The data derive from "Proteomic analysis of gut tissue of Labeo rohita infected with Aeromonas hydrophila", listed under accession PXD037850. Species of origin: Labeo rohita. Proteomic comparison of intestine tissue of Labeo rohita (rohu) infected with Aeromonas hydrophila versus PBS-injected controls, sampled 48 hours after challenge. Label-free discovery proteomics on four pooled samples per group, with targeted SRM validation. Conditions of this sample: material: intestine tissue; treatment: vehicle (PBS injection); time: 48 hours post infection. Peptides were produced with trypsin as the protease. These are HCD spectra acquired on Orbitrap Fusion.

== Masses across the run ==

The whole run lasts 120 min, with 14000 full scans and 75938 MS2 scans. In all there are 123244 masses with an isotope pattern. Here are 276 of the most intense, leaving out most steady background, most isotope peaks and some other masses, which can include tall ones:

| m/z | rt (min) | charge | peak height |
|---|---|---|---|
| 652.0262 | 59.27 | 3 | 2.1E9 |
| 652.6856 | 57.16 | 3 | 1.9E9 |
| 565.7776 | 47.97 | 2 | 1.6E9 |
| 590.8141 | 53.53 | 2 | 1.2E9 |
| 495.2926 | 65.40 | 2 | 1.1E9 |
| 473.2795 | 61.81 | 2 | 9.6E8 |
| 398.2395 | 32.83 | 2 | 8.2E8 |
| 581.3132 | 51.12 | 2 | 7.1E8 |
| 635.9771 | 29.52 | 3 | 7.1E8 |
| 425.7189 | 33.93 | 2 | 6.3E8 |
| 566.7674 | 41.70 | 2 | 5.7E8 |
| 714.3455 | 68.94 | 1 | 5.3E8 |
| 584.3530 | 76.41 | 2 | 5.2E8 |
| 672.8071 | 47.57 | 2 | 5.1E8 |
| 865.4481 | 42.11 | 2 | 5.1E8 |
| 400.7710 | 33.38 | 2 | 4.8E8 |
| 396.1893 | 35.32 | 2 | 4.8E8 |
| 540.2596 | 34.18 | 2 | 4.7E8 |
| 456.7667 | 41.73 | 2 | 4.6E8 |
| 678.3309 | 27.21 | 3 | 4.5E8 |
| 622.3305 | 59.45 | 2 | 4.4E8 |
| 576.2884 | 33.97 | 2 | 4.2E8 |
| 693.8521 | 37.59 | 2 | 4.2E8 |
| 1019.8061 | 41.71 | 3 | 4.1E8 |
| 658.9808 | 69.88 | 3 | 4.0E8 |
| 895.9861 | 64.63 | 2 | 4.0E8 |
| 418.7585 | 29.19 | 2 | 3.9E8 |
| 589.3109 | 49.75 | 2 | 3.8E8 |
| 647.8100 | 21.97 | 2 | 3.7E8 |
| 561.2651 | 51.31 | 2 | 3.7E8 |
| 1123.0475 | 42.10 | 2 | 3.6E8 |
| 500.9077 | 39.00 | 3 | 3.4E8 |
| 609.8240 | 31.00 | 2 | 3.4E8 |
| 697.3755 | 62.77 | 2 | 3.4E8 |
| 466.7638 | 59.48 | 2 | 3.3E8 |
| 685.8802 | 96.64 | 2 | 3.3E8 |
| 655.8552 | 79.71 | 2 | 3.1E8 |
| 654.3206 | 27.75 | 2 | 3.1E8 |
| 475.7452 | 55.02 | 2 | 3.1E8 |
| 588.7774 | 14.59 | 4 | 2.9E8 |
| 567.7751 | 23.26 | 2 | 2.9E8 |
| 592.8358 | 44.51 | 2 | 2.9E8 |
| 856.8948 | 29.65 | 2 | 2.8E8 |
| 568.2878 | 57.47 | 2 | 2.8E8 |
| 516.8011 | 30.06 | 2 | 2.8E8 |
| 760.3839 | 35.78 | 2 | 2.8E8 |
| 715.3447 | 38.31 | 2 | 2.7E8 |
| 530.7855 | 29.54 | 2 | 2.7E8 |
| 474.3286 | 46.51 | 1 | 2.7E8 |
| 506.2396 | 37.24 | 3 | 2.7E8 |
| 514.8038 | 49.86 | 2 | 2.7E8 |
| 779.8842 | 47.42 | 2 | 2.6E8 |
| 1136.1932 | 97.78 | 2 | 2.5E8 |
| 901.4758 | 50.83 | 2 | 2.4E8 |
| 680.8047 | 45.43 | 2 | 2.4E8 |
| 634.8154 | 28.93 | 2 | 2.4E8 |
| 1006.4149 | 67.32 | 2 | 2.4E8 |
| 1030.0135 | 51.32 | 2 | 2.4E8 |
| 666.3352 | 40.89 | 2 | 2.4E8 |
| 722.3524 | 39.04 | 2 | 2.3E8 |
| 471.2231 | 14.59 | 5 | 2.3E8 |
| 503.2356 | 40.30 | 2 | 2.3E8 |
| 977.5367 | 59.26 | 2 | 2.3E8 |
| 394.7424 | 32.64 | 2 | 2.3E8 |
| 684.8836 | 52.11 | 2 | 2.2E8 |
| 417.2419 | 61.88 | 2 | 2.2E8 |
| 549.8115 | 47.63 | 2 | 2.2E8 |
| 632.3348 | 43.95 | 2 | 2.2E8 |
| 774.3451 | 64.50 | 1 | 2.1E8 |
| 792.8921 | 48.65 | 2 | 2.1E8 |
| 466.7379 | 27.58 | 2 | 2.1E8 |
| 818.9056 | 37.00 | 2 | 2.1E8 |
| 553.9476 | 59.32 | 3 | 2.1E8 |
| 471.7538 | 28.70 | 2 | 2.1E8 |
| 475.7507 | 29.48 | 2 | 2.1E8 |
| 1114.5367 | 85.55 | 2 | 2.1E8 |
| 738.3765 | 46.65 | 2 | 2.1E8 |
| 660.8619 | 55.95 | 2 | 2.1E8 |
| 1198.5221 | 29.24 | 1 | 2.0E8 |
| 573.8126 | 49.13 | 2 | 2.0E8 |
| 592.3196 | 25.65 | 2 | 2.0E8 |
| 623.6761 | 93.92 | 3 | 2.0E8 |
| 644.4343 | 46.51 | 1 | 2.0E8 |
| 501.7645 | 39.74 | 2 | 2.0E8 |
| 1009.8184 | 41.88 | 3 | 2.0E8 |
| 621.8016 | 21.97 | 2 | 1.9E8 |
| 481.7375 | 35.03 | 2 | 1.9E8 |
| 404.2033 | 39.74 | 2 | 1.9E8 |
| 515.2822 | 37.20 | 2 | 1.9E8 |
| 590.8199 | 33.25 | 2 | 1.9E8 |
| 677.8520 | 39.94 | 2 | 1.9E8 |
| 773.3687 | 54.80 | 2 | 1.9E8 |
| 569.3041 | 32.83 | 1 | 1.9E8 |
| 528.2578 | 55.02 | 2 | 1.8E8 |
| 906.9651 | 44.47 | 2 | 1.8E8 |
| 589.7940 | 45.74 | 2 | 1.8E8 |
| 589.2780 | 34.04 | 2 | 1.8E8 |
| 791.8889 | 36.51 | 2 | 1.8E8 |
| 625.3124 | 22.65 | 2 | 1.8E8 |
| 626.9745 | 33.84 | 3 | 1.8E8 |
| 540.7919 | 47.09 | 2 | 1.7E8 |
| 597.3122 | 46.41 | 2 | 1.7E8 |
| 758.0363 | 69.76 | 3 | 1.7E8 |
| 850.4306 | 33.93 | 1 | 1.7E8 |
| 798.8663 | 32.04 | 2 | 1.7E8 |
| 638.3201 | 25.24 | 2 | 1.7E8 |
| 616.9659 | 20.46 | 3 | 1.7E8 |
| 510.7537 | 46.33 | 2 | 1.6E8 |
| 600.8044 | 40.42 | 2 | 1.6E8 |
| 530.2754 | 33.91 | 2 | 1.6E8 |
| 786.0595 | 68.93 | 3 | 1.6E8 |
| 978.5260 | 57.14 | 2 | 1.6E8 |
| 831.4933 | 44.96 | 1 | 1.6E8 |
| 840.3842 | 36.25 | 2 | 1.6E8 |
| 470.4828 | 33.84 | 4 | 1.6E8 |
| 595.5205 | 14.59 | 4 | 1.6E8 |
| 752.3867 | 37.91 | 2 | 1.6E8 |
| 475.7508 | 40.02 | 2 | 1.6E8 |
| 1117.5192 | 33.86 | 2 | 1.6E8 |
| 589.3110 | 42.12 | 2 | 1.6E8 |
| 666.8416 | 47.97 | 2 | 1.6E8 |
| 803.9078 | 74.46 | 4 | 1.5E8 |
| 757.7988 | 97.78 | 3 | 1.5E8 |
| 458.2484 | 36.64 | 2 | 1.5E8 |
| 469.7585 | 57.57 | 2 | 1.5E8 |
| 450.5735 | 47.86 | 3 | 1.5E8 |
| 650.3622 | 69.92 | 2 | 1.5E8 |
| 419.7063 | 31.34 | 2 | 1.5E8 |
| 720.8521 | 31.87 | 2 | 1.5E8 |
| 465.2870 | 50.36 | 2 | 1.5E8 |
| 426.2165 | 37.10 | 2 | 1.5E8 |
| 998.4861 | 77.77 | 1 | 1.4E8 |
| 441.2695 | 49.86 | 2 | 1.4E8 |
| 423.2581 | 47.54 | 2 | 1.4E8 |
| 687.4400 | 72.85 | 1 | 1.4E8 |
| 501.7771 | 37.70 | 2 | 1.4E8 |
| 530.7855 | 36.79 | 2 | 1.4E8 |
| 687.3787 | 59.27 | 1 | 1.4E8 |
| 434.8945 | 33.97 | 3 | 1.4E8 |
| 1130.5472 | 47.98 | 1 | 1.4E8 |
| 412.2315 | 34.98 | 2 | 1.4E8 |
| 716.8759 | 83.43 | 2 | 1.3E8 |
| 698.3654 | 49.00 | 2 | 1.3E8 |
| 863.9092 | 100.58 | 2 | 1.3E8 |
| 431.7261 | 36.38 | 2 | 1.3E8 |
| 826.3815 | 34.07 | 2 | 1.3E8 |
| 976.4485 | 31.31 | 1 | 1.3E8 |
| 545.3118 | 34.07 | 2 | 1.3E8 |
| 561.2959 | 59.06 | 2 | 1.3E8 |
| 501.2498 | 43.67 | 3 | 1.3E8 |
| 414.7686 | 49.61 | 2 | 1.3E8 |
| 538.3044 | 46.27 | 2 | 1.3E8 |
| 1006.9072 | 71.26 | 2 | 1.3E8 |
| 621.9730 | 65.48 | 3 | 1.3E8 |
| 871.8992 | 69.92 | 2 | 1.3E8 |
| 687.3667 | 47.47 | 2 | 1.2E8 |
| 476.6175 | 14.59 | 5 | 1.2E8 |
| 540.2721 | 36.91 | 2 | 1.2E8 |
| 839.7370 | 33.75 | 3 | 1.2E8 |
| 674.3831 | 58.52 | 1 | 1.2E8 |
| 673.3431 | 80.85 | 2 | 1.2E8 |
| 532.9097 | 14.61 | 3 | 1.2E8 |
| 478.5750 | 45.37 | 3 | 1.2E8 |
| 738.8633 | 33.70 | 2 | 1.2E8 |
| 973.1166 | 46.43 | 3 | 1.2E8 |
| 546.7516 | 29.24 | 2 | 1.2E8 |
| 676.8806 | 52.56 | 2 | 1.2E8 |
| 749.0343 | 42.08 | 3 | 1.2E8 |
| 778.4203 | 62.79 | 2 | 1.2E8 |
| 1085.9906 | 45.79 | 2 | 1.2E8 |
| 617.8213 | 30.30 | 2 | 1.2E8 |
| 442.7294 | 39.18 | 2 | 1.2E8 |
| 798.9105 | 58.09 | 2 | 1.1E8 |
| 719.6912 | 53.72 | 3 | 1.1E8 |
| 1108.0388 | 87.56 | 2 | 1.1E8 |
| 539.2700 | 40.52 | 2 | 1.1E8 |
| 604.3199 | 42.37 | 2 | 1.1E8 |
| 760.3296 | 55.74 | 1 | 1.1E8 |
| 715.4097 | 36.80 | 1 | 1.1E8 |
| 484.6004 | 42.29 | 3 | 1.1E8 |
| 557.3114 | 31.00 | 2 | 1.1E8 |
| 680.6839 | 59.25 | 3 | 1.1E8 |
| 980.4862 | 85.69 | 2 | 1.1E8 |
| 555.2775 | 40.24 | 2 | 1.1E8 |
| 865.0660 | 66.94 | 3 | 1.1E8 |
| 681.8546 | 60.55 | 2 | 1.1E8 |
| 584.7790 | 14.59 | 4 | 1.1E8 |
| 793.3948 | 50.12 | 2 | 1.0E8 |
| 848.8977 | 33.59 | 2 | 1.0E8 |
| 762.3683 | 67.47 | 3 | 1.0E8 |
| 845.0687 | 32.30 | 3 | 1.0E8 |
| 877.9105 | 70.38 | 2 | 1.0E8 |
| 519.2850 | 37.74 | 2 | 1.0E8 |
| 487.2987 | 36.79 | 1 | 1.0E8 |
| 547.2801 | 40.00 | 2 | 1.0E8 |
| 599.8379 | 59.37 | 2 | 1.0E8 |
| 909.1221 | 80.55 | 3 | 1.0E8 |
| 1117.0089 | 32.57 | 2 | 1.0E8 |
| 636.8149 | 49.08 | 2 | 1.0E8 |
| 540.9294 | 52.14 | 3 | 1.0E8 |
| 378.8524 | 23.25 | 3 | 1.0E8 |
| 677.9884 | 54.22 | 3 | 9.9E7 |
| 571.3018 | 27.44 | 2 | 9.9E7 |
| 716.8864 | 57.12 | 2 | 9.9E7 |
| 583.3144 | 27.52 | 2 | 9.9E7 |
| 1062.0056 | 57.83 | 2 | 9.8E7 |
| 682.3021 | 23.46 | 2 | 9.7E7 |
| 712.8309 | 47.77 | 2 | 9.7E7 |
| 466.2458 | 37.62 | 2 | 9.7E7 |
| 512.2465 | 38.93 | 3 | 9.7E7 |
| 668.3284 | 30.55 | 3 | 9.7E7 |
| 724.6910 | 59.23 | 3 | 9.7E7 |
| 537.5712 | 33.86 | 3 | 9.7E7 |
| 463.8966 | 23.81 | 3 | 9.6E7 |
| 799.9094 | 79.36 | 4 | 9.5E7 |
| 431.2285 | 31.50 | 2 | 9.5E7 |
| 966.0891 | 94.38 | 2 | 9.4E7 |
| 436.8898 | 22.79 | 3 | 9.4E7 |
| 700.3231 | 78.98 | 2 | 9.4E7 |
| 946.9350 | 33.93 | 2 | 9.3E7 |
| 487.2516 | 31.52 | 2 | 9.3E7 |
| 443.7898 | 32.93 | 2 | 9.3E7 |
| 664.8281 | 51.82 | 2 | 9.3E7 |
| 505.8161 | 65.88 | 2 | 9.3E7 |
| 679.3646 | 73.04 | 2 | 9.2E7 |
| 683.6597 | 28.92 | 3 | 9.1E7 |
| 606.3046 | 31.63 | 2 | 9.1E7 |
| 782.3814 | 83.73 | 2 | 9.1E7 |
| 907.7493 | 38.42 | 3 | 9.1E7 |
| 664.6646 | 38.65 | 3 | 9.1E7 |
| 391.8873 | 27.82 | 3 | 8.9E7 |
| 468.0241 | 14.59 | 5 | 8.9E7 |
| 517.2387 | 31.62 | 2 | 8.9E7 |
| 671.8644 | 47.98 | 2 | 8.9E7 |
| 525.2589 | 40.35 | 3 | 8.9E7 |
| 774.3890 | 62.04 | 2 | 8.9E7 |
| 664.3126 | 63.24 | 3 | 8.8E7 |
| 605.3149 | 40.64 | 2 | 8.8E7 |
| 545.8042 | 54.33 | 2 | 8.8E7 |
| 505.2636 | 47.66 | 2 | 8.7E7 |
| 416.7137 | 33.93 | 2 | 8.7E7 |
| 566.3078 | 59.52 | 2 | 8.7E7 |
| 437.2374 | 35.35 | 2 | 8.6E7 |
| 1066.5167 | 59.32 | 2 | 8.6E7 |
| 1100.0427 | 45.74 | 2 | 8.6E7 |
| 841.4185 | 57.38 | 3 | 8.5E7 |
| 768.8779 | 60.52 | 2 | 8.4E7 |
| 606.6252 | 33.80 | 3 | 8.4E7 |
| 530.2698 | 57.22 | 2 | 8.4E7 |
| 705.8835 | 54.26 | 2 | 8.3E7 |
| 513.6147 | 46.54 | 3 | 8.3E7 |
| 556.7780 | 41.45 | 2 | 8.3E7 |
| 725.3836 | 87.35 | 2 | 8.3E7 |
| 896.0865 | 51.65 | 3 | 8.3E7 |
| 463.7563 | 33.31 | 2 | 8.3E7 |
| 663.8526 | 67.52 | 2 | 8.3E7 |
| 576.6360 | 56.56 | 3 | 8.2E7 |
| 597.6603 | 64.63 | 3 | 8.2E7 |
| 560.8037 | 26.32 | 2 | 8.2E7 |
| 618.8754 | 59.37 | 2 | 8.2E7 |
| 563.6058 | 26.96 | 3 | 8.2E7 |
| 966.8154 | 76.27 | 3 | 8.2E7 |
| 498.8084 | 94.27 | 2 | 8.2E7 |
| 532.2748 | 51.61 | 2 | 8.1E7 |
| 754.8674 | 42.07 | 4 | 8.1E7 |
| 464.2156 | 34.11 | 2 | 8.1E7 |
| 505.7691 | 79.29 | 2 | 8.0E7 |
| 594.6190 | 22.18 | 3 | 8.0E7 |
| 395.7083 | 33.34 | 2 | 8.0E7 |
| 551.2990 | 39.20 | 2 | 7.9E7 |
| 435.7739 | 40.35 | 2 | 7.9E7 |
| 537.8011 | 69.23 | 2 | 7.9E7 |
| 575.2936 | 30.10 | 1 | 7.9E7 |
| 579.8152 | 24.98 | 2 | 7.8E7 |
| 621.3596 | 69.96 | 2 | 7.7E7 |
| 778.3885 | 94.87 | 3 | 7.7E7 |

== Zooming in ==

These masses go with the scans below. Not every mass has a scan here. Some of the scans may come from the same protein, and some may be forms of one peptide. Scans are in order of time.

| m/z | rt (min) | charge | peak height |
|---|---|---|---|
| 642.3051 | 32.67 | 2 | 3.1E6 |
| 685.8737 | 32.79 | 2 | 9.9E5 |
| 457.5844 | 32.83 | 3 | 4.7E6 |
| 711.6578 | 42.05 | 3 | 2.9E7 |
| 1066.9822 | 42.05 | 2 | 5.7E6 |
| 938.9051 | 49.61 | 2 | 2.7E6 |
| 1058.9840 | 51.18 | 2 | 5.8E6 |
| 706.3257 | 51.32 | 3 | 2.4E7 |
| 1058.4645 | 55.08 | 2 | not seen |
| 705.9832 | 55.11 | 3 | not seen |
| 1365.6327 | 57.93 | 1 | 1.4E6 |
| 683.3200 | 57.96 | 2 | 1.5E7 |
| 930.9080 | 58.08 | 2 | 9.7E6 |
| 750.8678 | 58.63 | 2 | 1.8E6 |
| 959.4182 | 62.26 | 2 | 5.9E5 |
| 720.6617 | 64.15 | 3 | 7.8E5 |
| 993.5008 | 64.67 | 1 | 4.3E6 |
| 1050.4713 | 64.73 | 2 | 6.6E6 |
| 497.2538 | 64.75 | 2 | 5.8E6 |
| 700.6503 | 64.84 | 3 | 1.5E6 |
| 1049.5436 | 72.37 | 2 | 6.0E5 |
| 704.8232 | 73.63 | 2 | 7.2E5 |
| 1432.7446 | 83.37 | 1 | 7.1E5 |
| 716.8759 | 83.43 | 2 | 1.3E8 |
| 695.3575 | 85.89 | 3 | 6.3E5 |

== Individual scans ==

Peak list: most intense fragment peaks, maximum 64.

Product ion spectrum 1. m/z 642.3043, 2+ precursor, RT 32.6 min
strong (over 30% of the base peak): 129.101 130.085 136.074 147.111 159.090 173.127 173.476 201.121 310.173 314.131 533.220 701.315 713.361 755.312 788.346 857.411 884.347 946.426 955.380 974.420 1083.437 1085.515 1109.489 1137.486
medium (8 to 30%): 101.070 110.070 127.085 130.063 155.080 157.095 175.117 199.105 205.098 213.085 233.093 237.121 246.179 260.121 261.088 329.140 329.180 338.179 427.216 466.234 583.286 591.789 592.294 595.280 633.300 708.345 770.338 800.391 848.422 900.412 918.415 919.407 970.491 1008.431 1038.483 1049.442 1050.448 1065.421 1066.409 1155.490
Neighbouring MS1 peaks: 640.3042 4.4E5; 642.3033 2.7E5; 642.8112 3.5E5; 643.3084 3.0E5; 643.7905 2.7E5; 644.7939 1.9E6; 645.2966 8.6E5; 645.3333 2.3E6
Sequence: unassigned

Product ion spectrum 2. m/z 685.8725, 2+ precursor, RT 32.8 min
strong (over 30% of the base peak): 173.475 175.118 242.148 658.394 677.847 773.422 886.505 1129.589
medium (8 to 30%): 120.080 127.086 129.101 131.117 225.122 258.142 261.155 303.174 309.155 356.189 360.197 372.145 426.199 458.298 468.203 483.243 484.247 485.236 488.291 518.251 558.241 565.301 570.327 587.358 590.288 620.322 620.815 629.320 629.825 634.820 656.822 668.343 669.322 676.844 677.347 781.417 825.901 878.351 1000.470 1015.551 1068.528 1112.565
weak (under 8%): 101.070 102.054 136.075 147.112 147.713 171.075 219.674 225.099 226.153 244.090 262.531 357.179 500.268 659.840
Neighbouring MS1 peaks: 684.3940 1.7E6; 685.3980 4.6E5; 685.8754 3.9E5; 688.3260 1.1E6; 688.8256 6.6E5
Sequence: LQNEIDAVKGQR (0.99)
Protein: Keratin, type II cytoskeletal 8 (H4Q32_012268, A0ABQ8MPB2) (or a close relative)
Assigned peaks:
101.070: Q immonium
102.054: E immonium
175.118: y1
225.122: b2-NH3
242.148: b2
244.090: int NE
303.174: y2
356.189: b3
360.197: y3
468.203: b4-NH3
485.236: b4
488.291: y4
565.301: y10++
570.327: y5-NH3
587.358: y5
620.322: y11-H2O++
620.815: y11-NH3++
658.394: y6
773.422: y7
886.505: y8
1015.551: y9
1112.565: y10-NH3
1129.589: y10

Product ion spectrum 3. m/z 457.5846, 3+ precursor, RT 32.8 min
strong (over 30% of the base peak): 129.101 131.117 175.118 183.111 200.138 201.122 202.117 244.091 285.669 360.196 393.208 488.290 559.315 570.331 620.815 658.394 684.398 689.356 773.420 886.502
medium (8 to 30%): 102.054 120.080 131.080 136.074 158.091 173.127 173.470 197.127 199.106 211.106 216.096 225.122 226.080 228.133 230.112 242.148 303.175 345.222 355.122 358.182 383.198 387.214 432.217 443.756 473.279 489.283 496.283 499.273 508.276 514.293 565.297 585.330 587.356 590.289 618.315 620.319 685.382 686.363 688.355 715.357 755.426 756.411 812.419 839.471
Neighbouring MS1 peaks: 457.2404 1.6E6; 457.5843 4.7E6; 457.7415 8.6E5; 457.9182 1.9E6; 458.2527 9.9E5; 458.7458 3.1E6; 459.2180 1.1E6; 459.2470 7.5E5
Same neutral mass as scan 2, in a different charge state and at about the same time. Shared peaks include that scan's y2, y3, y4, y5, y6, y7, y8 and y10++.
Sequence: LQNEIDAVKGQR (0.99)
Protein: Keratin, type II cytoskeletal 8 (H4Q32_012268, A0ABQ8MPB2) (or a close relative)
Assigned peaks:
102.054: E immonium
158.091: y1-NH3
175.118: y1
216.096: int NE-CO
225.122: b2-NH3
226.080: int NE-H2O
242.148: b2
244.091: int NE
285.669: y5-NH3++
303.175: y2
360.196: y3
387.214: y7++
443.756: y8++
488.290: y4
499.273: y9-H2O++
508.276: y9++
565.297: y10++
570.331: y5-NH3
587.356: y5
620.319: y11-H2O++
620.815: y11-NH3++
658.394: y6
773.420: y7
886.502: y8

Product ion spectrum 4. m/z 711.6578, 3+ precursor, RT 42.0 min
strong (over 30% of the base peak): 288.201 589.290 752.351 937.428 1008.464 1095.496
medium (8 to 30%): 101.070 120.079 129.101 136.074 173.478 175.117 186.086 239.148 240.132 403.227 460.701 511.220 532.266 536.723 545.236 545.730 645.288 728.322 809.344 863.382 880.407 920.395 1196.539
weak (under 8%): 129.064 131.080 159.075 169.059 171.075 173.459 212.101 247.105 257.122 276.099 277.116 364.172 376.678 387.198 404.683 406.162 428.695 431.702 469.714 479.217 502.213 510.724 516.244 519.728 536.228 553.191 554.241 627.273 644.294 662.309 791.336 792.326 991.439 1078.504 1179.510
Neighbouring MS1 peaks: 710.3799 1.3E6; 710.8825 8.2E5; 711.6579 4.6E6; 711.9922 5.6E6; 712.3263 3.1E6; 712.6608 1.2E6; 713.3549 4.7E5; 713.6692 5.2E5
Sequence: QKFEEM[Oxidation]QTSAGQYGEDLR (0.99)
Protein: Keratin, type II cytoskeletal 8 (H4Q32_012268, A0ABQ8MPB2) (or a close relative)
Assigned peaks:
101.070: a1
120.079: b2-H2O++
129.064: int AG
131.080: int SA-CO
136.074: Y immonium
159.075: int SA
175.117: y1
186.086: int GQ
239.148: b2-H2O
240.132: b2-NH3
257.122: int AGQ
276.099: int M[Oxidation]Q
277.116: int FE
288.201: y2
376.678: y6++
387.198: b3-NH3
403.227: y3
431.702: y7-H2O++
460.701: y8-NH3++
510.724: b8-H2O++
511.220: b8-NH3++
516.244: b4-NH3
519.728: b8++
532.266: y4
553.191: int FEEM[Oxidation]
554.241: b9-H2O++
589.290: y5
627.273: b11++
644.294: b5-H2O
645.288: b5-NH3
662.309: b5
752.351: y6
791.336: b6-H2O
792.326: b6-NH3
809.344: b6
863.382: y7-NH3
880.407: y7
920.395: y8-NH3
937.428: y8
991.439: y9-NH3
1008.464: y9
1095.496: y10

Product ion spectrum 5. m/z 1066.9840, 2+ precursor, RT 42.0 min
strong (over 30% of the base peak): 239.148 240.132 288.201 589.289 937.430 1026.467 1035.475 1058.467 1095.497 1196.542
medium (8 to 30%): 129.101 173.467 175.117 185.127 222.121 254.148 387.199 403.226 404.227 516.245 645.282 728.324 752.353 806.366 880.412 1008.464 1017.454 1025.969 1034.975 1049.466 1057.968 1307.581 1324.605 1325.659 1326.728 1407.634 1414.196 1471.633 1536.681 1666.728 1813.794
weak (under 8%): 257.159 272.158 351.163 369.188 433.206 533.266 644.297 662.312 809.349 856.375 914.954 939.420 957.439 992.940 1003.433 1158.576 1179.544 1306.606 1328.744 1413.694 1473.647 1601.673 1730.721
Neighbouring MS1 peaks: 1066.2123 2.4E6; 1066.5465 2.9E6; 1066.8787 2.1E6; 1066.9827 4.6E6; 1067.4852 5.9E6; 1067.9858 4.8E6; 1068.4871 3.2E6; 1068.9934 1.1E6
Same neutral mass as scan 4, in a different charge state and at about the same time. Recurring here: scan 4's y2, y3, y5, y6, y7, y8, y9 and y10.
Sequence: QKFEEM[Oxidation]QTSAGQYGEDLR (0.99)
Protein: Keratin, type II cytoskeletal 8 (H4Q32_012268, A0ABQ8MPB2) (or a close relative)
Assigned peaks:
175.117: y1
239.148: b2-H2O
240.132: b2-NH3
257.159: b2
288.201: y2
387.199: b3-NH3
403.226: y3
404.227: b3
516.245: b4-NH3
533.266: b4
589.289: y5
644.297: b5-H2O
645.282: b5-NH3
662.312: b5
752.353: y6
809.349: b6
880.412: y7
937.430: y8
1008.464: y9
1034.975: prec-CH4SO++
1035.475: prec-CH4SO++ 13C
1057.968: prec-H2O++
1058.467: prec-NH3++
1095.497: y10
1196.542: y11
1306.606: y12-H2O
1307.581: y12-NH3
1324.605: y12
1407.634: y13-CH4SO
1471.633: y13
1536.681: y14-CH4SO
1601.673: b14
1666.728: b15-CH4SO
1730.721: b15

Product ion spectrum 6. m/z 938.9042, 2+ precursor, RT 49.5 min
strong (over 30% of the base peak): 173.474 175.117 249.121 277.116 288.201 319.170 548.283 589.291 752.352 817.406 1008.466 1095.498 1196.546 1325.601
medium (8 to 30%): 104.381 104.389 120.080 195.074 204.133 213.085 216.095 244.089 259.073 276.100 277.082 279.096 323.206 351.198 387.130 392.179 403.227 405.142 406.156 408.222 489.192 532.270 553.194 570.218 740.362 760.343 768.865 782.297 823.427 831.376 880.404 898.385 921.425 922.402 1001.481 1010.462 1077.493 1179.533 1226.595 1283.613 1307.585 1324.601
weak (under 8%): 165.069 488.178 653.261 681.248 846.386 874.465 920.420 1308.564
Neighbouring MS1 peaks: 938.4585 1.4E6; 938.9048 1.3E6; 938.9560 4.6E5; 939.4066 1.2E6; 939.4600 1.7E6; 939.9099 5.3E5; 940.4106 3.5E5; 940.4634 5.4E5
Against scan 4, the neutral mass is about 256.16 Da lighter. Recurring here: that scan's y2, y3, y4, y5, y6, y7, y9 and y10. Moved by the same mass: that scan's b5 to 406.156 (b3 here), b6 to 553.194 (b4 here).
Sequence: FEEM[Oxidation]QTSAGQYGEDLR (0.99)
Protein: Keratin, type II cytoskeletal 8 (H4Q32_012268, A0ABQ8MPB2) (or a close relative)
Assigned peaks:
120.080: F immonium
175.117: y1
216.095: int SAG
249.121: a2
259.073: int EM[Oxidation]-H2O
276.100: int M[Oxidation]Q
277.082: int EM[Oxidation]
277.116: b2
288.201: y2
387.130: int EM[Oxidation]Q-H2O
403.227: y3
405.142: int EM[Oxidation]Q
406.156: b3
489.192: b4-CH4SO
532.270: y4
553.194: b4
589.291: y5
681.248: b5
752.352: y6
782.297: b6
880.404: y7
1008.466: y9
1077.493: y10-H2O
1095.498: y10
1196.546: y11
1307.585: y12-NH3
1324.601: y12
1325.601: y12 13C

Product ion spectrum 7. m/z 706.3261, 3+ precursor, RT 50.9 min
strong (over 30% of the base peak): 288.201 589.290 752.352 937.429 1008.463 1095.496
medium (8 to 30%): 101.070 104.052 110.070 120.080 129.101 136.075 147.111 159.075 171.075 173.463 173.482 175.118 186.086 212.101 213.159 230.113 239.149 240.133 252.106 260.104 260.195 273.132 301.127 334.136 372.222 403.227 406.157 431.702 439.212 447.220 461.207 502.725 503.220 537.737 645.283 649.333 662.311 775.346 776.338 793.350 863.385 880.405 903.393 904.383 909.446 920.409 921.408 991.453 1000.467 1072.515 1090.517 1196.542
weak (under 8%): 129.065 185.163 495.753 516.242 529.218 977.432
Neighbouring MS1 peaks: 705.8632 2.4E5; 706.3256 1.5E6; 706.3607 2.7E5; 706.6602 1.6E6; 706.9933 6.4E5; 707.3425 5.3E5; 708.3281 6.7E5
Compared with scan 4, this peptide measures about 16.00 Da lighter. The peaks in common include scan 4's y2, y3, y5, y6, y7, y8, y9 and y10. Shifted by that mass: that scan's b6 to 793.350.
Sequence: QKFEEMQTSAGQYGEDLR (0.99)
Protein: Keratin, type II cytoskeletal 8 (H4Q32_012268, A0ABQ8MPB2) (or a close relative)
Assigned peaks:
101.070: a1
104.052: M immonium
120.080: b2-H2O++
129.065: int AG
136.075: Y immonium
159.075: int SA
175.118: y1
186.086: int GQ
212.101: int QT-H2O
230.113: int QT
239.149: b2-H2O
240.133: b2-NH3
260.104: int MQ
288.201: y2
403.227: y3
406.157: int FEE
431.702: y7-H2O++
461.207: b7++
502.725: b8-H2O++
503.220: b8-NH3++
516.242: b4-NH3
589.290: y5
645.283: b5-NH3
662.311: b5
752.352: y6
775.346: b6-H2O
793.350: b6
863.385: y7-NH3
880.405: y7
903.393: b7-H2O
904.383: b7-NH3
920.409: y8-NH3
921.408: b7
937.429: y8
1008.463: y9
1095.496: y10
1196.542: y11

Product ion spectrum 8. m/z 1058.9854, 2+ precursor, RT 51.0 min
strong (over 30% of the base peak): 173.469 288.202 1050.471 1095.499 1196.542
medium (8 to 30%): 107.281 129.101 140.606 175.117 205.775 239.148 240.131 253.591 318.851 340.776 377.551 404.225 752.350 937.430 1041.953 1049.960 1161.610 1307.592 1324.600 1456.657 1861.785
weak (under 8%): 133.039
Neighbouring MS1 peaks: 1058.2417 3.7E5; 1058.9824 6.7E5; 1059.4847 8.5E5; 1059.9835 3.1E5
Same neutral mass as scan 7, at another charge and at about the same time. Shared peaks include scan 7's y1, y2, y6, y8, y10 and y11.
Sequence: QKFEEMQTSAGQYGEDLR (0.90)
Protein: Keratin, type II cytoskeletal 8 (H4Q32_012268, A0ABQ8MPB2) (or a close relative)
Assigned peaks:
175.117: y1
239.148: b2-H2O
240.131: b2-NH3
288.202: y2
404.225: b3
752.350: y6
937.430: y8
1049.960: prec-H2O++
1095.499: y10
1196.542: y11
1324.600: y12

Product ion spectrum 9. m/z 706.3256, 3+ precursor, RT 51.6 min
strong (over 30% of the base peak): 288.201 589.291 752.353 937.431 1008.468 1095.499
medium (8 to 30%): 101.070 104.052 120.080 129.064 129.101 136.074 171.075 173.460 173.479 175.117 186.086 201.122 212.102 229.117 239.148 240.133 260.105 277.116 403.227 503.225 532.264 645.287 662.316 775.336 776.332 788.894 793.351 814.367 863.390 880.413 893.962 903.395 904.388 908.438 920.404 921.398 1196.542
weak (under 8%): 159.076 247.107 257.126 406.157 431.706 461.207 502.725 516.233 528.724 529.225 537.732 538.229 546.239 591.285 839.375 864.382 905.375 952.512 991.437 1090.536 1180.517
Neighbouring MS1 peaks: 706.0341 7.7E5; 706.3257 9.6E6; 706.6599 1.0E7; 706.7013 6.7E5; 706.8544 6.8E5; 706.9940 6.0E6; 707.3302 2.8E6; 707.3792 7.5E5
The same neutral mass as scan 8, in a different charge state. Shared peaks include scan 8's y1, y2, y6, y8, y10 and y11.
Sequence: QKFEEMQTSAGQYGEDLR (0.99)
Protein: Keratin, type II cytoskeletal 8 (H4Q32_012268, A0ABQ8MPB2) (or a close relative)
Assigned peaks:
101.070: a1
104.052: M immonium
120.080: b2-H2O++
129.064: int AG
136.074: Y immonium
159.076: int SA
175.117: y1
186.086: int GQ
201.122: int DL-CO
229.117: int DL
239.148: b2-H2O
240.133: b2-NH3
260.105: int MQ
277.116: int FE
288.201: y2
403.227: y3
406.157: int FEE
431.706: y7-H2O++
461.207: b7++
502.725: b8-H2O++
532.264: y4
546.239: b9-H2O++
589.291: y5
645.287: b5-NH3
662.316: b5
752.353: y6
775.336: b6-H2O
793.351: b6
863.390: y7-NH3
880.413: y7
903.395: b7-H2O
904.388: b7-NH3
920.404: y8-NH3
921.398: b7
937.431: y8
991.437: y9-NH3
1008.468: y9
1095.499: y10
1180.517: b10
1196.542: y11

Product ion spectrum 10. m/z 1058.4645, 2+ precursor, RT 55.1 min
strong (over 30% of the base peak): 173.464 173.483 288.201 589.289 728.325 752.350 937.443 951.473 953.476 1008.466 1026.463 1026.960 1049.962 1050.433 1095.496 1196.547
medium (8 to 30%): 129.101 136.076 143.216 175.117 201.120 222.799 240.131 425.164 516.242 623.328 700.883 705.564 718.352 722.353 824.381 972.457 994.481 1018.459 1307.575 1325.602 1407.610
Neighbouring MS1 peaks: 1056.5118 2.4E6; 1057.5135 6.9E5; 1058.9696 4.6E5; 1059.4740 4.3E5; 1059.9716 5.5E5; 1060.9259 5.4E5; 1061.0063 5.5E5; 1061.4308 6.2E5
Against scan 4, this peptide measures about 17.04 Da lighter. Recurring here: that scan's y1, y2, y5, y6, y8, y9 and y10.
Sequence: [Gln->pyro-Glu]-QKFEEM[Oxidation]QTSAGQYGEDLR (0.99)
Protein: Keratin, type II cytoskeletal 8 (H4Q32_012268, A0ABQ8MPB2) (or a close relative)
Assigned peaks:
136.076: Y immonium
175.117: y1
240.131: b2
288.201: y2
516.242: b4
589.289: y5
752.350: y6
937.443: y8
1008.466: y9
1026.463: prec-CH4SO++
1026.960: prec-CH4SO++ 13C
1049.962: prec-NH3++
1095.496: y10
1196.547: y11
1307.575: y12-NH3

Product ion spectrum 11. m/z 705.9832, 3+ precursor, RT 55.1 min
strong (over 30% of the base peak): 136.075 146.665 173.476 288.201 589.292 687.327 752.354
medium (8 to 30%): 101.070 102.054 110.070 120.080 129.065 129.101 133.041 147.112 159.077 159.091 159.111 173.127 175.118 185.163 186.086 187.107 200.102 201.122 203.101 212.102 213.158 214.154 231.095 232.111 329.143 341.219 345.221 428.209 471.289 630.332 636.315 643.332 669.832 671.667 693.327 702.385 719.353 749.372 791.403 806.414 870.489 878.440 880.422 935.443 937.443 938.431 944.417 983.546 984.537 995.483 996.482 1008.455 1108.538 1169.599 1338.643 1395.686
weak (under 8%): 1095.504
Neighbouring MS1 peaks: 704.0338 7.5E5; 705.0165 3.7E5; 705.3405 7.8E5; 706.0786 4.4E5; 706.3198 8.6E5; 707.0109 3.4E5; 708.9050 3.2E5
Same neutral mass as scan 10, in a different charge state and at about the same time. Shared peaks include that scan's y1, y2, y5, y6, y8, y9 and y10.
Sequence: [Gln->pyro-Glu]-QKFEEM[Oxidation]QTSAGQYGEDLR (0.90)
Protein: Keratin, type II cytoskeletal 8 (H4Q32_012268, A0ABQ8MPB2) (or a close relative)
Assigned peaks:
101.070: Q immonium
102.054: E immonium
120.080: F immonium
136.075: Y immonium
175.118: y1
288.201: y2
589.292: y5
752.354: y6
880.422: y7
937.443: y8
1008.455: y9
1095.504: y10

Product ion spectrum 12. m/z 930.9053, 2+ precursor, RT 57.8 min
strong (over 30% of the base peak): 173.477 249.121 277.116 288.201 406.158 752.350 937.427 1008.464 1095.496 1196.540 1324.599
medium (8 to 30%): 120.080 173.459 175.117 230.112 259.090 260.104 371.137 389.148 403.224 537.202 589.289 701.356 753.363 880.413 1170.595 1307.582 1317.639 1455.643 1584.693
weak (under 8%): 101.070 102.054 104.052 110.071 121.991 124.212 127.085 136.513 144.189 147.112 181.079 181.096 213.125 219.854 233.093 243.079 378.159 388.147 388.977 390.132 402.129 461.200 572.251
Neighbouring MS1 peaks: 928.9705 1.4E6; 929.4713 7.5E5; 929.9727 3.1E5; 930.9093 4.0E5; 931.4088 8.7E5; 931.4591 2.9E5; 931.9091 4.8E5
Compared with scan 6, this peptide measures about 16.00 Da lighter. Recurring here: scan 6's y3, y5, y6, y7, y9, y10, y11 and y12. Shifted by that mass: that scan's b4 to 537.202.
Sequence: FEEMQTSAGQYGEDLR (0.99)
Protein: Keratin, type II cytoskeletal 8 (H4Q32_012268, A0ABQ8MPB2) (or a close relative)
Assigned peaks:
101.070: Q immonium
102.054: E immonium
104.052: M immonium
120.080: F immonium
175.117: y1
230.112: int QT
249.121: a2
259.090: int EE
260.104: int MQ
277.116: b2
288.201: y2
371.137: int EMQ-H2O
378.159: a3
388.147: b3-H2O
389.148: int EMQ
390.132: int EEM
403.224: y3
406.158: b3
537.202: b4
589.289: y5
752.350: y6
880.413: y7
937.427: y8
1008.464: y9
1095.496: y10
1196.540: y11
1307.582: y12-NH3
1324.599: y12
1455.643: y13
1584.693: y14

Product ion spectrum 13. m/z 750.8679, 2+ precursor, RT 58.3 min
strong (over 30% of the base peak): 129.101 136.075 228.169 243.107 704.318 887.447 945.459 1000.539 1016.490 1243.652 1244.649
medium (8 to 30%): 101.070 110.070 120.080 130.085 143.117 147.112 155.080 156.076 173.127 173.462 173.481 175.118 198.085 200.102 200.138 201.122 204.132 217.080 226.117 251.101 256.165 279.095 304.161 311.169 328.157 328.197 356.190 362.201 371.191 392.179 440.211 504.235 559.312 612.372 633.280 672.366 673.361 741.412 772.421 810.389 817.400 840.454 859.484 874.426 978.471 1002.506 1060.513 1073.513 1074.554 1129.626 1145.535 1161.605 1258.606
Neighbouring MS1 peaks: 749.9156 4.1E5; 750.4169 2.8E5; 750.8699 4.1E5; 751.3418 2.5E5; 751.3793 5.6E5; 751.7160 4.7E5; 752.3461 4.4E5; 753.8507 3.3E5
Sequence: [Carbamidomethyl]-ANLEAQIAEAEER (0.65) / anything else (0.35)
Protein: Keratin, type II cytoskeletal 8 (H4Q32_012268, A0ABQ8MPB2) (or a close relative), if the peptide is right
Assigned peaks:
101.070: a1
175.118: y1
243.107: b2
304.161: y2
328.197: a3
356.190: b3
504.235: y4
633.280: y5
704.318: y6
817.400: y7
945.459: y8
1016.490: y9
1145.535: y10
1258.606: y11

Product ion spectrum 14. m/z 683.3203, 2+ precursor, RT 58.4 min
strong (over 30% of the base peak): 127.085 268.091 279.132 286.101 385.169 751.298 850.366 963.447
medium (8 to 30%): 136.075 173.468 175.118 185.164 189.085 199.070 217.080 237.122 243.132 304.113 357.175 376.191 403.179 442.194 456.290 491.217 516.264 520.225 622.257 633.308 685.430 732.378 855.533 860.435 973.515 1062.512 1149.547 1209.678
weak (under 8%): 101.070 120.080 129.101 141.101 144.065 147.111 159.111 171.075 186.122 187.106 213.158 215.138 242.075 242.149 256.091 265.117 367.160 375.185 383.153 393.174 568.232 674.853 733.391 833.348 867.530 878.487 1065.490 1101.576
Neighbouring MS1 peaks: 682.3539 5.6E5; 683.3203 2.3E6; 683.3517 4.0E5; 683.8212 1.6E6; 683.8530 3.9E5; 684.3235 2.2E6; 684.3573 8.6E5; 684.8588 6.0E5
Sequence: DTSVIVEMDNSR (0.99)
Protein: Keratin, type II cytoskeletal 8 (H4Q32_012268, A0ABQ8MPB2) (or a close relative)
Assigned peaks:
159.111: int SV-CO
175.118: y1
185.164: int VI-CO
187.106: int SV
189.085: a2
199.070: b2-H2O
213.158: int VI
217.080: b2
286.101: b3-H2O
304.113: b3
375.185: a4
376.191: y3
385.169: b4-H2O
403.179: b4
491.217: y4
516.264: b5
622.257: y5
751.298: y6
850.366: y7
963.447: y8
1062.512: y9
1149.547: y10

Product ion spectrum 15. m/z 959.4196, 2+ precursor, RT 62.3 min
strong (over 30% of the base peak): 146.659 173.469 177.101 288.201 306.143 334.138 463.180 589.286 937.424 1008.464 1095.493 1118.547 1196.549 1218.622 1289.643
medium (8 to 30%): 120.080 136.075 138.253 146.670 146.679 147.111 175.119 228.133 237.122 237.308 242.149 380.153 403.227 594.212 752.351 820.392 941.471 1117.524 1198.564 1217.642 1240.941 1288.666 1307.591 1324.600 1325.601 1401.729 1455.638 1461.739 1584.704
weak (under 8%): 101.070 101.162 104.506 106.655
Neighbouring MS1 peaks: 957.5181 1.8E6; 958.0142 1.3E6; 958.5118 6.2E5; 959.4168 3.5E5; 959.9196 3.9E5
Against scan 12, this peptide measures about 57.03 Da heavier. The peaks in common include that scan's y6, y8, y9, y10, y11, y12, y13 and y14. Moved by the same mass: that scan's b2 to 334.138, b3 to 463.180.
Sequence: [Carbamidomethyl]-FEEMQTSAGQYGEDLR (0.65) / FE[Carbamidomethyl]EMQTSAGQYGEDLR (0.05) / anything else (0.30)
Same sequence; the site is what is uncertain.
Protein: Keratin, type II cytoskeletal 8 (H4Q32_012268, A0ABQ8MPB2) (or a close relative), if the peptide is right
Assigned peaks, taking the likeliest candidate:
101.070: Q immonium
120.080: F immonium
136.075: Y immonium
175.119: y1
177.101: a1
288.201: y2
306.143: a2
334.138: b2
403.227: y3
463.180: b3
589.286: y5
594.212: b4
752.351: y6
937.424: y8
1008.464: y9
1095.493: y10
1196.549: y11
1307.591: y12-NH3
1324.600: y12
1325.601: y12 13C
1455.638: y13
1584.704: y14

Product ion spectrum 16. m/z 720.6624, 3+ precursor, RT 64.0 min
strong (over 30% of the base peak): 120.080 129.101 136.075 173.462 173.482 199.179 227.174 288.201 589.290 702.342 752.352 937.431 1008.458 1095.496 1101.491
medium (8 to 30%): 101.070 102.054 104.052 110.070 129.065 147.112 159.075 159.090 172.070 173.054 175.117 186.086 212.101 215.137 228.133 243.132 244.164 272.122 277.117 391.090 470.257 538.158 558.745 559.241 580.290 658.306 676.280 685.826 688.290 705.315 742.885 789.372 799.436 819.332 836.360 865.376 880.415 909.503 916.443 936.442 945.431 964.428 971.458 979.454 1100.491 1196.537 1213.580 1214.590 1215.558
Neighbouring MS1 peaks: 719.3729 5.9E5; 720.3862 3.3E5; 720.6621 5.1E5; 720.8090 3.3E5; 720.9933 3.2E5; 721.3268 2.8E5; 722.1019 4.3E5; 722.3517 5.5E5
Against scan 7, this peptide measures about 43.01 Da heavier. Shared peaks include scan 7's y2, y5, y6, y7, y8, y9, y10 and y11. Shifted by that mass: scan 7's b5 to 705.315, b6 to 836.360.
Sequence: [Carbamyl]-QKFEEMQTSAGQYGEDLR (0.65) / anything else (0.35)
Protein: Keratin, type II cytoskeletal 8 (H4Q32_012268, A0ABQ8MPB2) (or a close relative), if the peptide is right
Assigned peaks:
101.070: Q immonium
102.054: E immonium
104.052: M immonium
120.080: F immonium
129.065: int AG
136.075: Y immonium
159.075: int SA
172.070: b1
175.117: y1
186.086: int GQ
277.117: int FE
288.201: y2
559.241: b4-NH3
589.290: y5
688.290: b5-NH3
705.315: b5
752.352: y6
819.332: b6-NH3
836.360: b6
880.415: y7
937.431: y8
1008.458: y9
1095.496: y10
1196.537: y11

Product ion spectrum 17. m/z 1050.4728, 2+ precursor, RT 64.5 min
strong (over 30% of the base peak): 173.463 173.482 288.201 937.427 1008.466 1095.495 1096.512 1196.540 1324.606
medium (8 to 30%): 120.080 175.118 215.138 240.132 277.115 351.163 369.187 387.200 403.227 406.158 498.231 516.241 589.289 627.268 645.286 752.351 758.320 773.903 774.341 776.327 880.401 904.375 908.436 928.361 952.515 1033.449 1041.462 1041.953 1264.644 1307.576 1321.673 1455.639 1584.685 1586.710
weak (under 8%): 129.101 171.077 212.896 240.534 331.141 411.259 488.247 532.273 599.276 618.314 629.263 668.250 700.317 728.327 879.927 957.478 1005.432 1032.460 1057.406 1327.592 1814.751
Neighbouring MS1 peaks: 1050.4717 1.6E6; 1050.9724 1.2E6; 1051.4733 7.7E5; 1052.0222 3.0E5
Relative to scan 10, this peptide measures about 15.98 Da lighter. Shared peaks include that scan's y1, y2, y5, y6, y8, y9, y10 and y11.
Sequence: [Gln->pyro-Glu]-QKFEEMQTSAGQYGEDLR (0.99)
Protein: Keratin, type II cytoskeletal 8 (H4Q32_012268, A0ABQ8MPB2) (or a close relative)
Assigned peaks:
120.080: F immonium
175.118: y1
240.132: b2
277.115: int FE
288.201: y2
369.187: b3-H2O
387.200: b3
403.227: y3
406.158: int FEE
488.247: a4
498.231: b4-H2O
516.241: b4
532.273: y4
589.289: y5
627.268: b5-H2O
645.286: b5
728.327: y13++
752.351: y6
758.320: b6-H2O
776.327: b6
880.401: y7
904.375: b7
937.427: y8
1005.432: b8
1008.466: y9
1041.462: prec-H2O++
1041.953: prec-NH3++
1095.495: y10
1196.540: y11
1307.576: y12-NH3
1324.606: y12
1455.639: y13
1584.685: y14

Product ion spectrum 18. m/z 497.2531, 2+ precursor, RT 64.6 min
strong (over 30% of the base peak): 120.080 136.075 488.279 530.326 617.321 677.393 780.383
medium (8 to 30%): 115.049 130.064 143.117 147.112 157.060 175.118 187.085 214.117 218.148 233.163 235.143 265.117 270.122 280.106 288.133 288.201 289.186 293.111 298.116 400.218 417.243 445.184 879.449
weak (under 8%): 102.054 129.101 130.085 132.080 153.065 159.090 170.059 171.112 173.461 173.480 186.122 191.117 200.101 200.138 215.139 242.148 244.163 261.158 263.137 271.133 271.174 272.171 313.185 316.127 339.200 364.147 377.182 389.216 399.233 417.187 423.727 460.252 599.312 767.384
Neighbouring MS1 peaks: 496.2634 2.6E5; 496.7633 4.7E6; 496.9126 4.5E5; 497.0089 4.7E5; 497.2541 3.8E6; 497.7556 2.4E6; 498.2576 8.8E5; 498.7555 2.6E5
Sequence: [Carbamyl]-AVYEAELR (0.90)
Protein: Keratin, type II cytoskeletal 8 (H4Q32_012268, A0ABQ8MPB2) (or a close relative)
Assigned peaks:
102.054: E immonium
115.049: b1
136.075: Y immonium
175.118: y1
186.122: a2
214.117: b2
235.143: int VY-CO
263.137: int VY
265.117: int YE-CO
271.174: y2-NH3
288.201: y2
293.111: int YE
364.147: int YEA
377.182: b3
399.233: y3-H2O
400.218: y3-NH3
417.243: y3
488.279: y4
599.312: y5-H2O
617.321: y5
780.383: y6
879.449: y7

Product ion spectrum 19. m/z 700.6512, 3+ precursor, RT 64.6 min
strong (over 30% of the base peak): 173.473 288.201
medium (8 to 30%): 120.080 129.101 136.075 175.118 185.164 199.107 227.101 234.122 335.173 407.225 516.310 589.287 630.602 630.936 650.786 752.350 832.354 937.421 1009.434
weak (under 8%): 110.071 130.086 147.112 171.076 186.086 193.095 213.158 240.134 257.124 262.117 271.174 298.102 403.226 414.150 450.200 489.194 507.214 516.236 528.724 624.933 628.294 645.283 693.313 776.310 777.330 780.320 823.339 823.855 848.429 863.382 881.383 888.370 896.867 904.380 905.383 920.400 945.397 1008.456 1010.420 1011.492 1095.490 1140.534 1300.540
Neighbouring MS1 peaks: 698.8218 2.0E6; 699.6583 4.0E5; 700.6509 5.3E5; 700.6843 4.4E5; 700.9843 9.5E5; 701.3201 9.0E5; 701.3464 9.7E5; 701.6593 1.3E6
The same neutral mass as scan 17, at another charge and at about the same time. The peaks in common include scan 17's y1, y2, y3, y5, y6, y8, y9 and y10.
Sequence: [Gln->pyro-Glu]-QKFEEMQTSAGQYGEDLR (0.99)
Protein: Keratin, type II cytoskeletal 8 (H4Q32_012268, A0ABQ8MPB2) (or a close relative)
Assigned peaks:
120.080: F immonium
136.075: Y immonium
175.118: y1
186.086: int GQ
240.134: b2
257.124: int AGQ
271.174: y2-NH3
288.201: y2
403.226: y3
516.236: b4
589.287: y5
645.283: b5
752.350: y6
776.310: b14-NH3++
863.382: y7-NH3
904.380: b7
905.383: b7 13C
920.400: y8-NH3
937.421: y8
1008.456: y9
1095.490: y10

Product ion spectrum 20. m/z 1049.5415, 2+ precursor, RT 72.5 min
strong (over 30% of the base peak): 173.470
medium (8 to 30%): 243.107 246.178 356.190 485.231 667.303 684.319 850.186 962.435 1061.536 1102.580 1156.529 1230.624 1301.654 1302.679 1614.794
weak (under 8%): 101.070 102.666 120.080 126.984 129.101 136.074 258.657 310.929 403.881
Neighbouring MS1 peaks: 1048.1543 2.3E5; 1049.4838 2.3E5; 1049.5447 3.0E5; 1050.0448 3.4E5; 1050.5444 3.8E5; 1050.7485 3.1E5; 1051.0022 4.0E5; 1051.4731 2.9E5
Sequence: [Carbamidomethyl]-ANLEAQIAEAEERGELAVK (0.40) / anything else (0.60)
Protein: Keratin, type II cytoskeletal 8 (H4Q32_012268, A0ABQ8MPB2) (or a close relative), if the peptide is right
Assigned peaks:
101.070: a1
129.101: y1-H2O
243.107: b2
246.178: y2
356.190: b3
485.231: b4
667.303: b6-NH3
684.319: b6
1230.624: y11
1301.654: y12

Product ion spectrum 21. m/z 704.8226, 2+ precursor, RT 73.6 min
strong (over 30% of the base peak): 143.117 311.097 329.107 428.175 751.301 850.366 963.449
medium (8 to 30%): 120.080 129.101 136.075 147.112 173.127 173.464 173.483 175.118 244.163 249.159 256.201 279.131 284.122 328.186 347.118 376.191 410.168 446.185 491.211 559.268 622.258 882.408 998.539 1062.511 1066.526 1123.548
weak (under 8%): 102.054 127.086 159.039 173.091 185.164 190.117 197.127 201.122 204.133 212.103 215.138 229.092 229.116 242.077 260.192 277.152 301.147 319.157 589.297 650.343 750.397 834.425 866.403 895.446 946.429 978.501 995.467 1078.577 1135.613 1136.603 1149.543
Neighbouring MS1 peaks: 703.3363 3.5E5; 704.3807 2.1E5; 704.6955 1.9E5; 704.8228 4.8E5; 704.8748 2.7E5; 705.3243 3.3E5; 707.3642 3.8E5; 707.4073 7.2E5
Against scan 14, this peptide measures about 43.00 Da heavier. The peaks in common include scan 14's y3, y4, y5, y6, y7, y8, y9 and y10. Shifted by that mass: scan 14's b3 to 347.118, b4 to 446.185, b5 to 559.268.
Sequence: [Carbamyl]-DTSVIVEMDNSR (0.90)
Protein: Keratin, type II cytoskeletal 8 (H4Q32_012268, A0ABQ8MPB2) (or a close relative)
Assigned peaks:
102.054: E immonium
159.039: b1
175.118: y1
201.122: int VE-CO
229.116: int VE
242.077: b2-H2O
329.107: b3-H2O
347.118: b3
376.191: y3
428.175: b4-H2O
446.185: b4
491.211: y4
559.268: b5
622.258: y5
751.301: y6
850.366: y7
946.429: y8-NH3
963.449: y8
1062.511: y9
1149.543: y10

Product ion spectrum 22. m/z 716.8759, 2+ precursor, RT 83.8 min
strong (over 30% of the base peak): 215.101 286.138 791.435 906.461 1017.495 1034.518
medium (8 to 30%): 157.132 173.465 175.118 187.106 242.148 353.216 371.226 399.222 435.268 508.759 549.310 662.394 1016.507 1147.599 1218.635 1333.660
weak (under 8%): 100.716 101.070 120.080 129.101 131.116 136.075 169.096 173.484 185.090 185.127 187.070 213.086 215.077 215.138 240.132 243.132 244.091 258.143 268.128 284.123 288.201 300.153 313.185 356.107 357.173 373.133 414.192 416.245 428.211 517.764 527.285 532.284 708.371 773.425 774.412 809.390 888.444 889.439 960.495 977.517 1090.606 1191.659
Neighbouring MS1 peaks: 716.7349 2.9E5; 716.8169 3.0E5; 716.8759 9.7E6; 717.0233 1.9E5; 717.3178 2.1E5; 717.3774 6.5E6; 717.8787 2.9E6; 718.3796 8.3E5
Sequence: VDALQDEINFLR (0.99)
Protein: Keratin, type II cytoskeletal 8 (H4Q32_012268, A0ABQ8MPB2) (or a close relative)
Assigned peaks:
101.070: Q immonium
120.080: F immonium
157.132: int AL-CO
175.118: y1
185.127: int AL
187.070: int DA
187.106: a2
215.101: b2
215.138: int EI-CO
242.148: int LQ
243.132: int EI
244.091: int QD
258.143: a3
268.128: b3-H2O
286.138: b3
288.201: y2
300.153: int DAL
313.185: int ALQ
357.173: int LQD
371.226: a4
373.133: int QDE
399.222: b4
428.211: int DALQ
435.268: y3
508.759: y8-H2O++
517.764: y8++
532.284: y4-NH3
549.310: y4
662.394: y5
773.425: y6-H2O
774.412: y6-NH3
791.435: y6
888.444: y7-H2O
889.439: y7-NH3
906.461: y7
1016.507: y8-H2O
1017.495: y8-NH3
1034.518: y8
1147.599: y9
1218.635: y10
1333.660: y11

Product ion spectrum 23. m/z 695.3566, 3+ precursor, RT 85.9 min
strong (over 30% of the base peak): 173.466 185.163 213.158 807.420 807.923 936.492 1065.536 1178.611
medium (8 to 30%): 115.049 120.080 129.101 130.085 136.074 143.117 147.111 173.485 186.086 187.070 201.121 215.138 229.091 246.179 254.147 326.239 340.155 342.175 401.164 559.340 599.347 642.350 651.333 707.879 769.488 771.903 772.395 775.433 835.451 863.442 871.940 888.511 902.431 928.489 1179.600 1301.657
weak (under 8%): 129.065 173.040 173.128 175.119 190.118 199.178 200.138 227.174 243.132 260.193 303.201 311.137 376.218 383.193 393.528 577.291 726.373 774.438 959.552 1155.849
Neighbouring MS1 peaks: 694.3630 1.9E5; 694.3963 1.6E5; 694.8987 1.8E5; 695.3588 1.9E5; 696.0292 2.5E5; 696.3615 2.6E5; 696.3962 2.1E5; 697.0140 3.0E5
Sequence: [Carbamyl]-ANLEAQIAEAEERGELAVK (0.80) / anything else (0.20)
Protein: Keratin, type II cytoskeletal 8 (H4Q32_012268, A0ABQ8MPB2) (or a close relative), if the peptide is right
Assigned peaks:
115.049: b1
129.101: y1-H2O
130.085: y1-NH3
147.111: y1
229.091: b2
246.179: y2
342.175: b3
401.164: int AEAE
559.340: y5
651.333: y12++
707.879: y13++
771.903: y14++
807.420: y15++
807.923: y15++ 13C
871.940: y16++
928.489: y17++
1301.657: y12

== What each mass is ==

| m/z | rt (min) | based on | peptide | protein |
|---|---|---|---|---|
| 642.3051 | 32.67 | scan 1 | no label | - |
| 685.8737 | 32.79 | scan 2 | LQNEIDAVKGQR | Keratin, type II cytoskeletal 8 (A0ABQ8MPB2) (or a close relative) |
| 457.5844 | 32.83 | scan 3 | LQNEIDAVKGQR | Keratin, type II cytoskeletal 8 (A0ABQ8MPB2) (or a close relative) |
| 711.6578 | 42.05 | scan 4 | QKFEEM[Oxidation]QTSAGQYGEDLR | Keratin, type II cytoskeletal 8 (A0ABQ8MPB2) (or a close relative) |
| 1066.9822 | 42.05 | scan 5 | QKFEEM[Oxidation]QTSAGQYGEDLR | Keratin, type II cytoskeletal 8 (A0ABQ8MPB2) (or a close relative) |
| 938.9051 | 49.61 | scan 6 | FEEM[Oxidation]QTSAGQYGEDLR | Keratin, type II cytoskeletal 8 (A0ABQ8MPB2) (or a close relative) |
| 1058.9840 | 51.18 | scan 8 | QKFEEMQTSAGQYGEDLR | Keratin, type II cytoskeletal 8 (A0ABQ8MPB2) (or a close relative) |
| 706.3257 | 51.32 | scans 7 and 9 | QKFEEMQTSAGQYGEDLR | Keratin, type II cytoskeletal 8 (A0ABQ8MPB2) (or a close relative) |
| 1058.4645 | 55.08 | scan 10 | [Gln->pyro-Glu]-QKFEEM[Oxidation]QTSAGQYGEDLR | Keratin, type II cytoskeletal 8 (A0ABQ8MPB2) (or a close relative) |
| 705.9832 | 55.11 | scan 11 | [Gln->pyro-Glu]-QKFEEM[Oxidation]QTSAGQYGEDLR | Keratin, type II cytoskeletal 8 (A0ABQ8MPB2) (or a close relative) |
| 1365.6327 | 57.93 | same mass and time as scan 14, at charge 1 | DTSVIVEMDNSR | Keratin, type II cytoskeletal 8 (A0ABQ8MPB2) (or a close relative) |
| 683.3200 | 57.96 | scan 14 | DTSVIVEMDNSR | Keratin, type II cytoskeletal 8 (A0ABQ8MPB2) (or a close relative) |
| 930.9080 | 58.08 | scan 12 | FEEMQTSAGQYGEDLR | Keratin, type II cytoskeletal 8 (A0ABQ8MPB2) (or a close relative) |
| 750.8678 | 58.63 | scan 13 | [Carbamidomethyl]-ANLEAQIAEAEER (uncertain) | Keratin, type II cytoskeletal 8 (A0ABQ8MPB2) (or a close relative), if the peptide is right |
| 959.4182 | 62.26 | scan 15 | [Carbamidomethyl]-FEEMQTSAGQYGEDLR (uncertain) | Keratin, type II cytoskeletal 8 (A0ABQ8MPB2) (or a close relative), if the peptide is right |
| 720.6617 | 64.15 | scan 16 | [Carbamyl]-QKFEEMQTSAGQYGEDLR (uncertain) | Keratin, type II cytoskeletal 8 (A0ABQ8MPB2) (or a close relative), if the peptide is right |
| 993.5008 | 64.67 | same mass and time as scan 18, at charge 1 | [Carbamyl]-AVYEAELR | Keratin, type II cytoskeletal 8 (A0ABQ8MPB2) (or a close relative) |
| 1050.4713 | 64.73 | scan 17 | [Gln->pyro-Glu]-QKFEEMQTSAGQYGEDLR | Keratin, type II cytoskeletal 8 (A0ABQ8MPB2) (or a close relative) |
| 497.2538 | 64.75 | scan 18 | [Carbamyl]-AVYEAELR | Keratin, type II cytoskeletal 8 (A0ABQ8MPB2) (or a close relative) |
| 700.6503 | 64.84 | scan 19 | [Gln->pyro-Glu]-QKFEEMQTSAGQYGEDLR | Keratin, type II cytoskeletal 8 (A0ABQ8MPB2) (or a close relative) |
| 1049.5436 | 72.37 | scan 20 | [Carbamidomethyl]-ANLEAQIAEAEERGELAVK (only a guess) | Keratin, type II cytoskeletal 8 (A0ABQ8MPB2) (or a close relative), if the peptide is right |
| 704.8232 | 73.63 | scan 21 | [Carbamyl]-DTSVIVEMDNSR | Keratin, type II cytoskeletal 8 (A0ABQ8MPB2) (or a close relative) |
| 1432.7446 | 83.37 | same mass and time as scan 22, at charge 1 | VDALQDEINFLR | Keratin, type II cytoskeletal 8 (A0ABQ8MPB2) (or a close relative) |
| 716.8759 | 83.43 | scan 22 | VDALQDEINFLR | Keratin, type II cytoskeletal 8 (A0ABQ8MPB2) (or a close relative) |
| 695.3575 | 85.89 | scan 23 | [Carbamyl]-ANLEAQIAEAEERGELAVK (uncertain) | Keratin, type II cytoskeletal 8 (A0ABQ8MPB2) (or a close relative), if the peptide is right |

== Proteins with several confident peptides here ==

- Scans 2, 3, 4, 5, 6, 7, 8, 9, 10, 11, 12, 14, 17, 18, 19, 21 and 22: 6 peptides of Keratin, type II cytoskeletal 8 (H4Q32_012268, A0ABQ8MPB2). These scans cover residues 249-268, 276-287, 319-336 and 352-363 of its 508 residues. Scans 13, 15, 16, 20 and 23 may belong here too.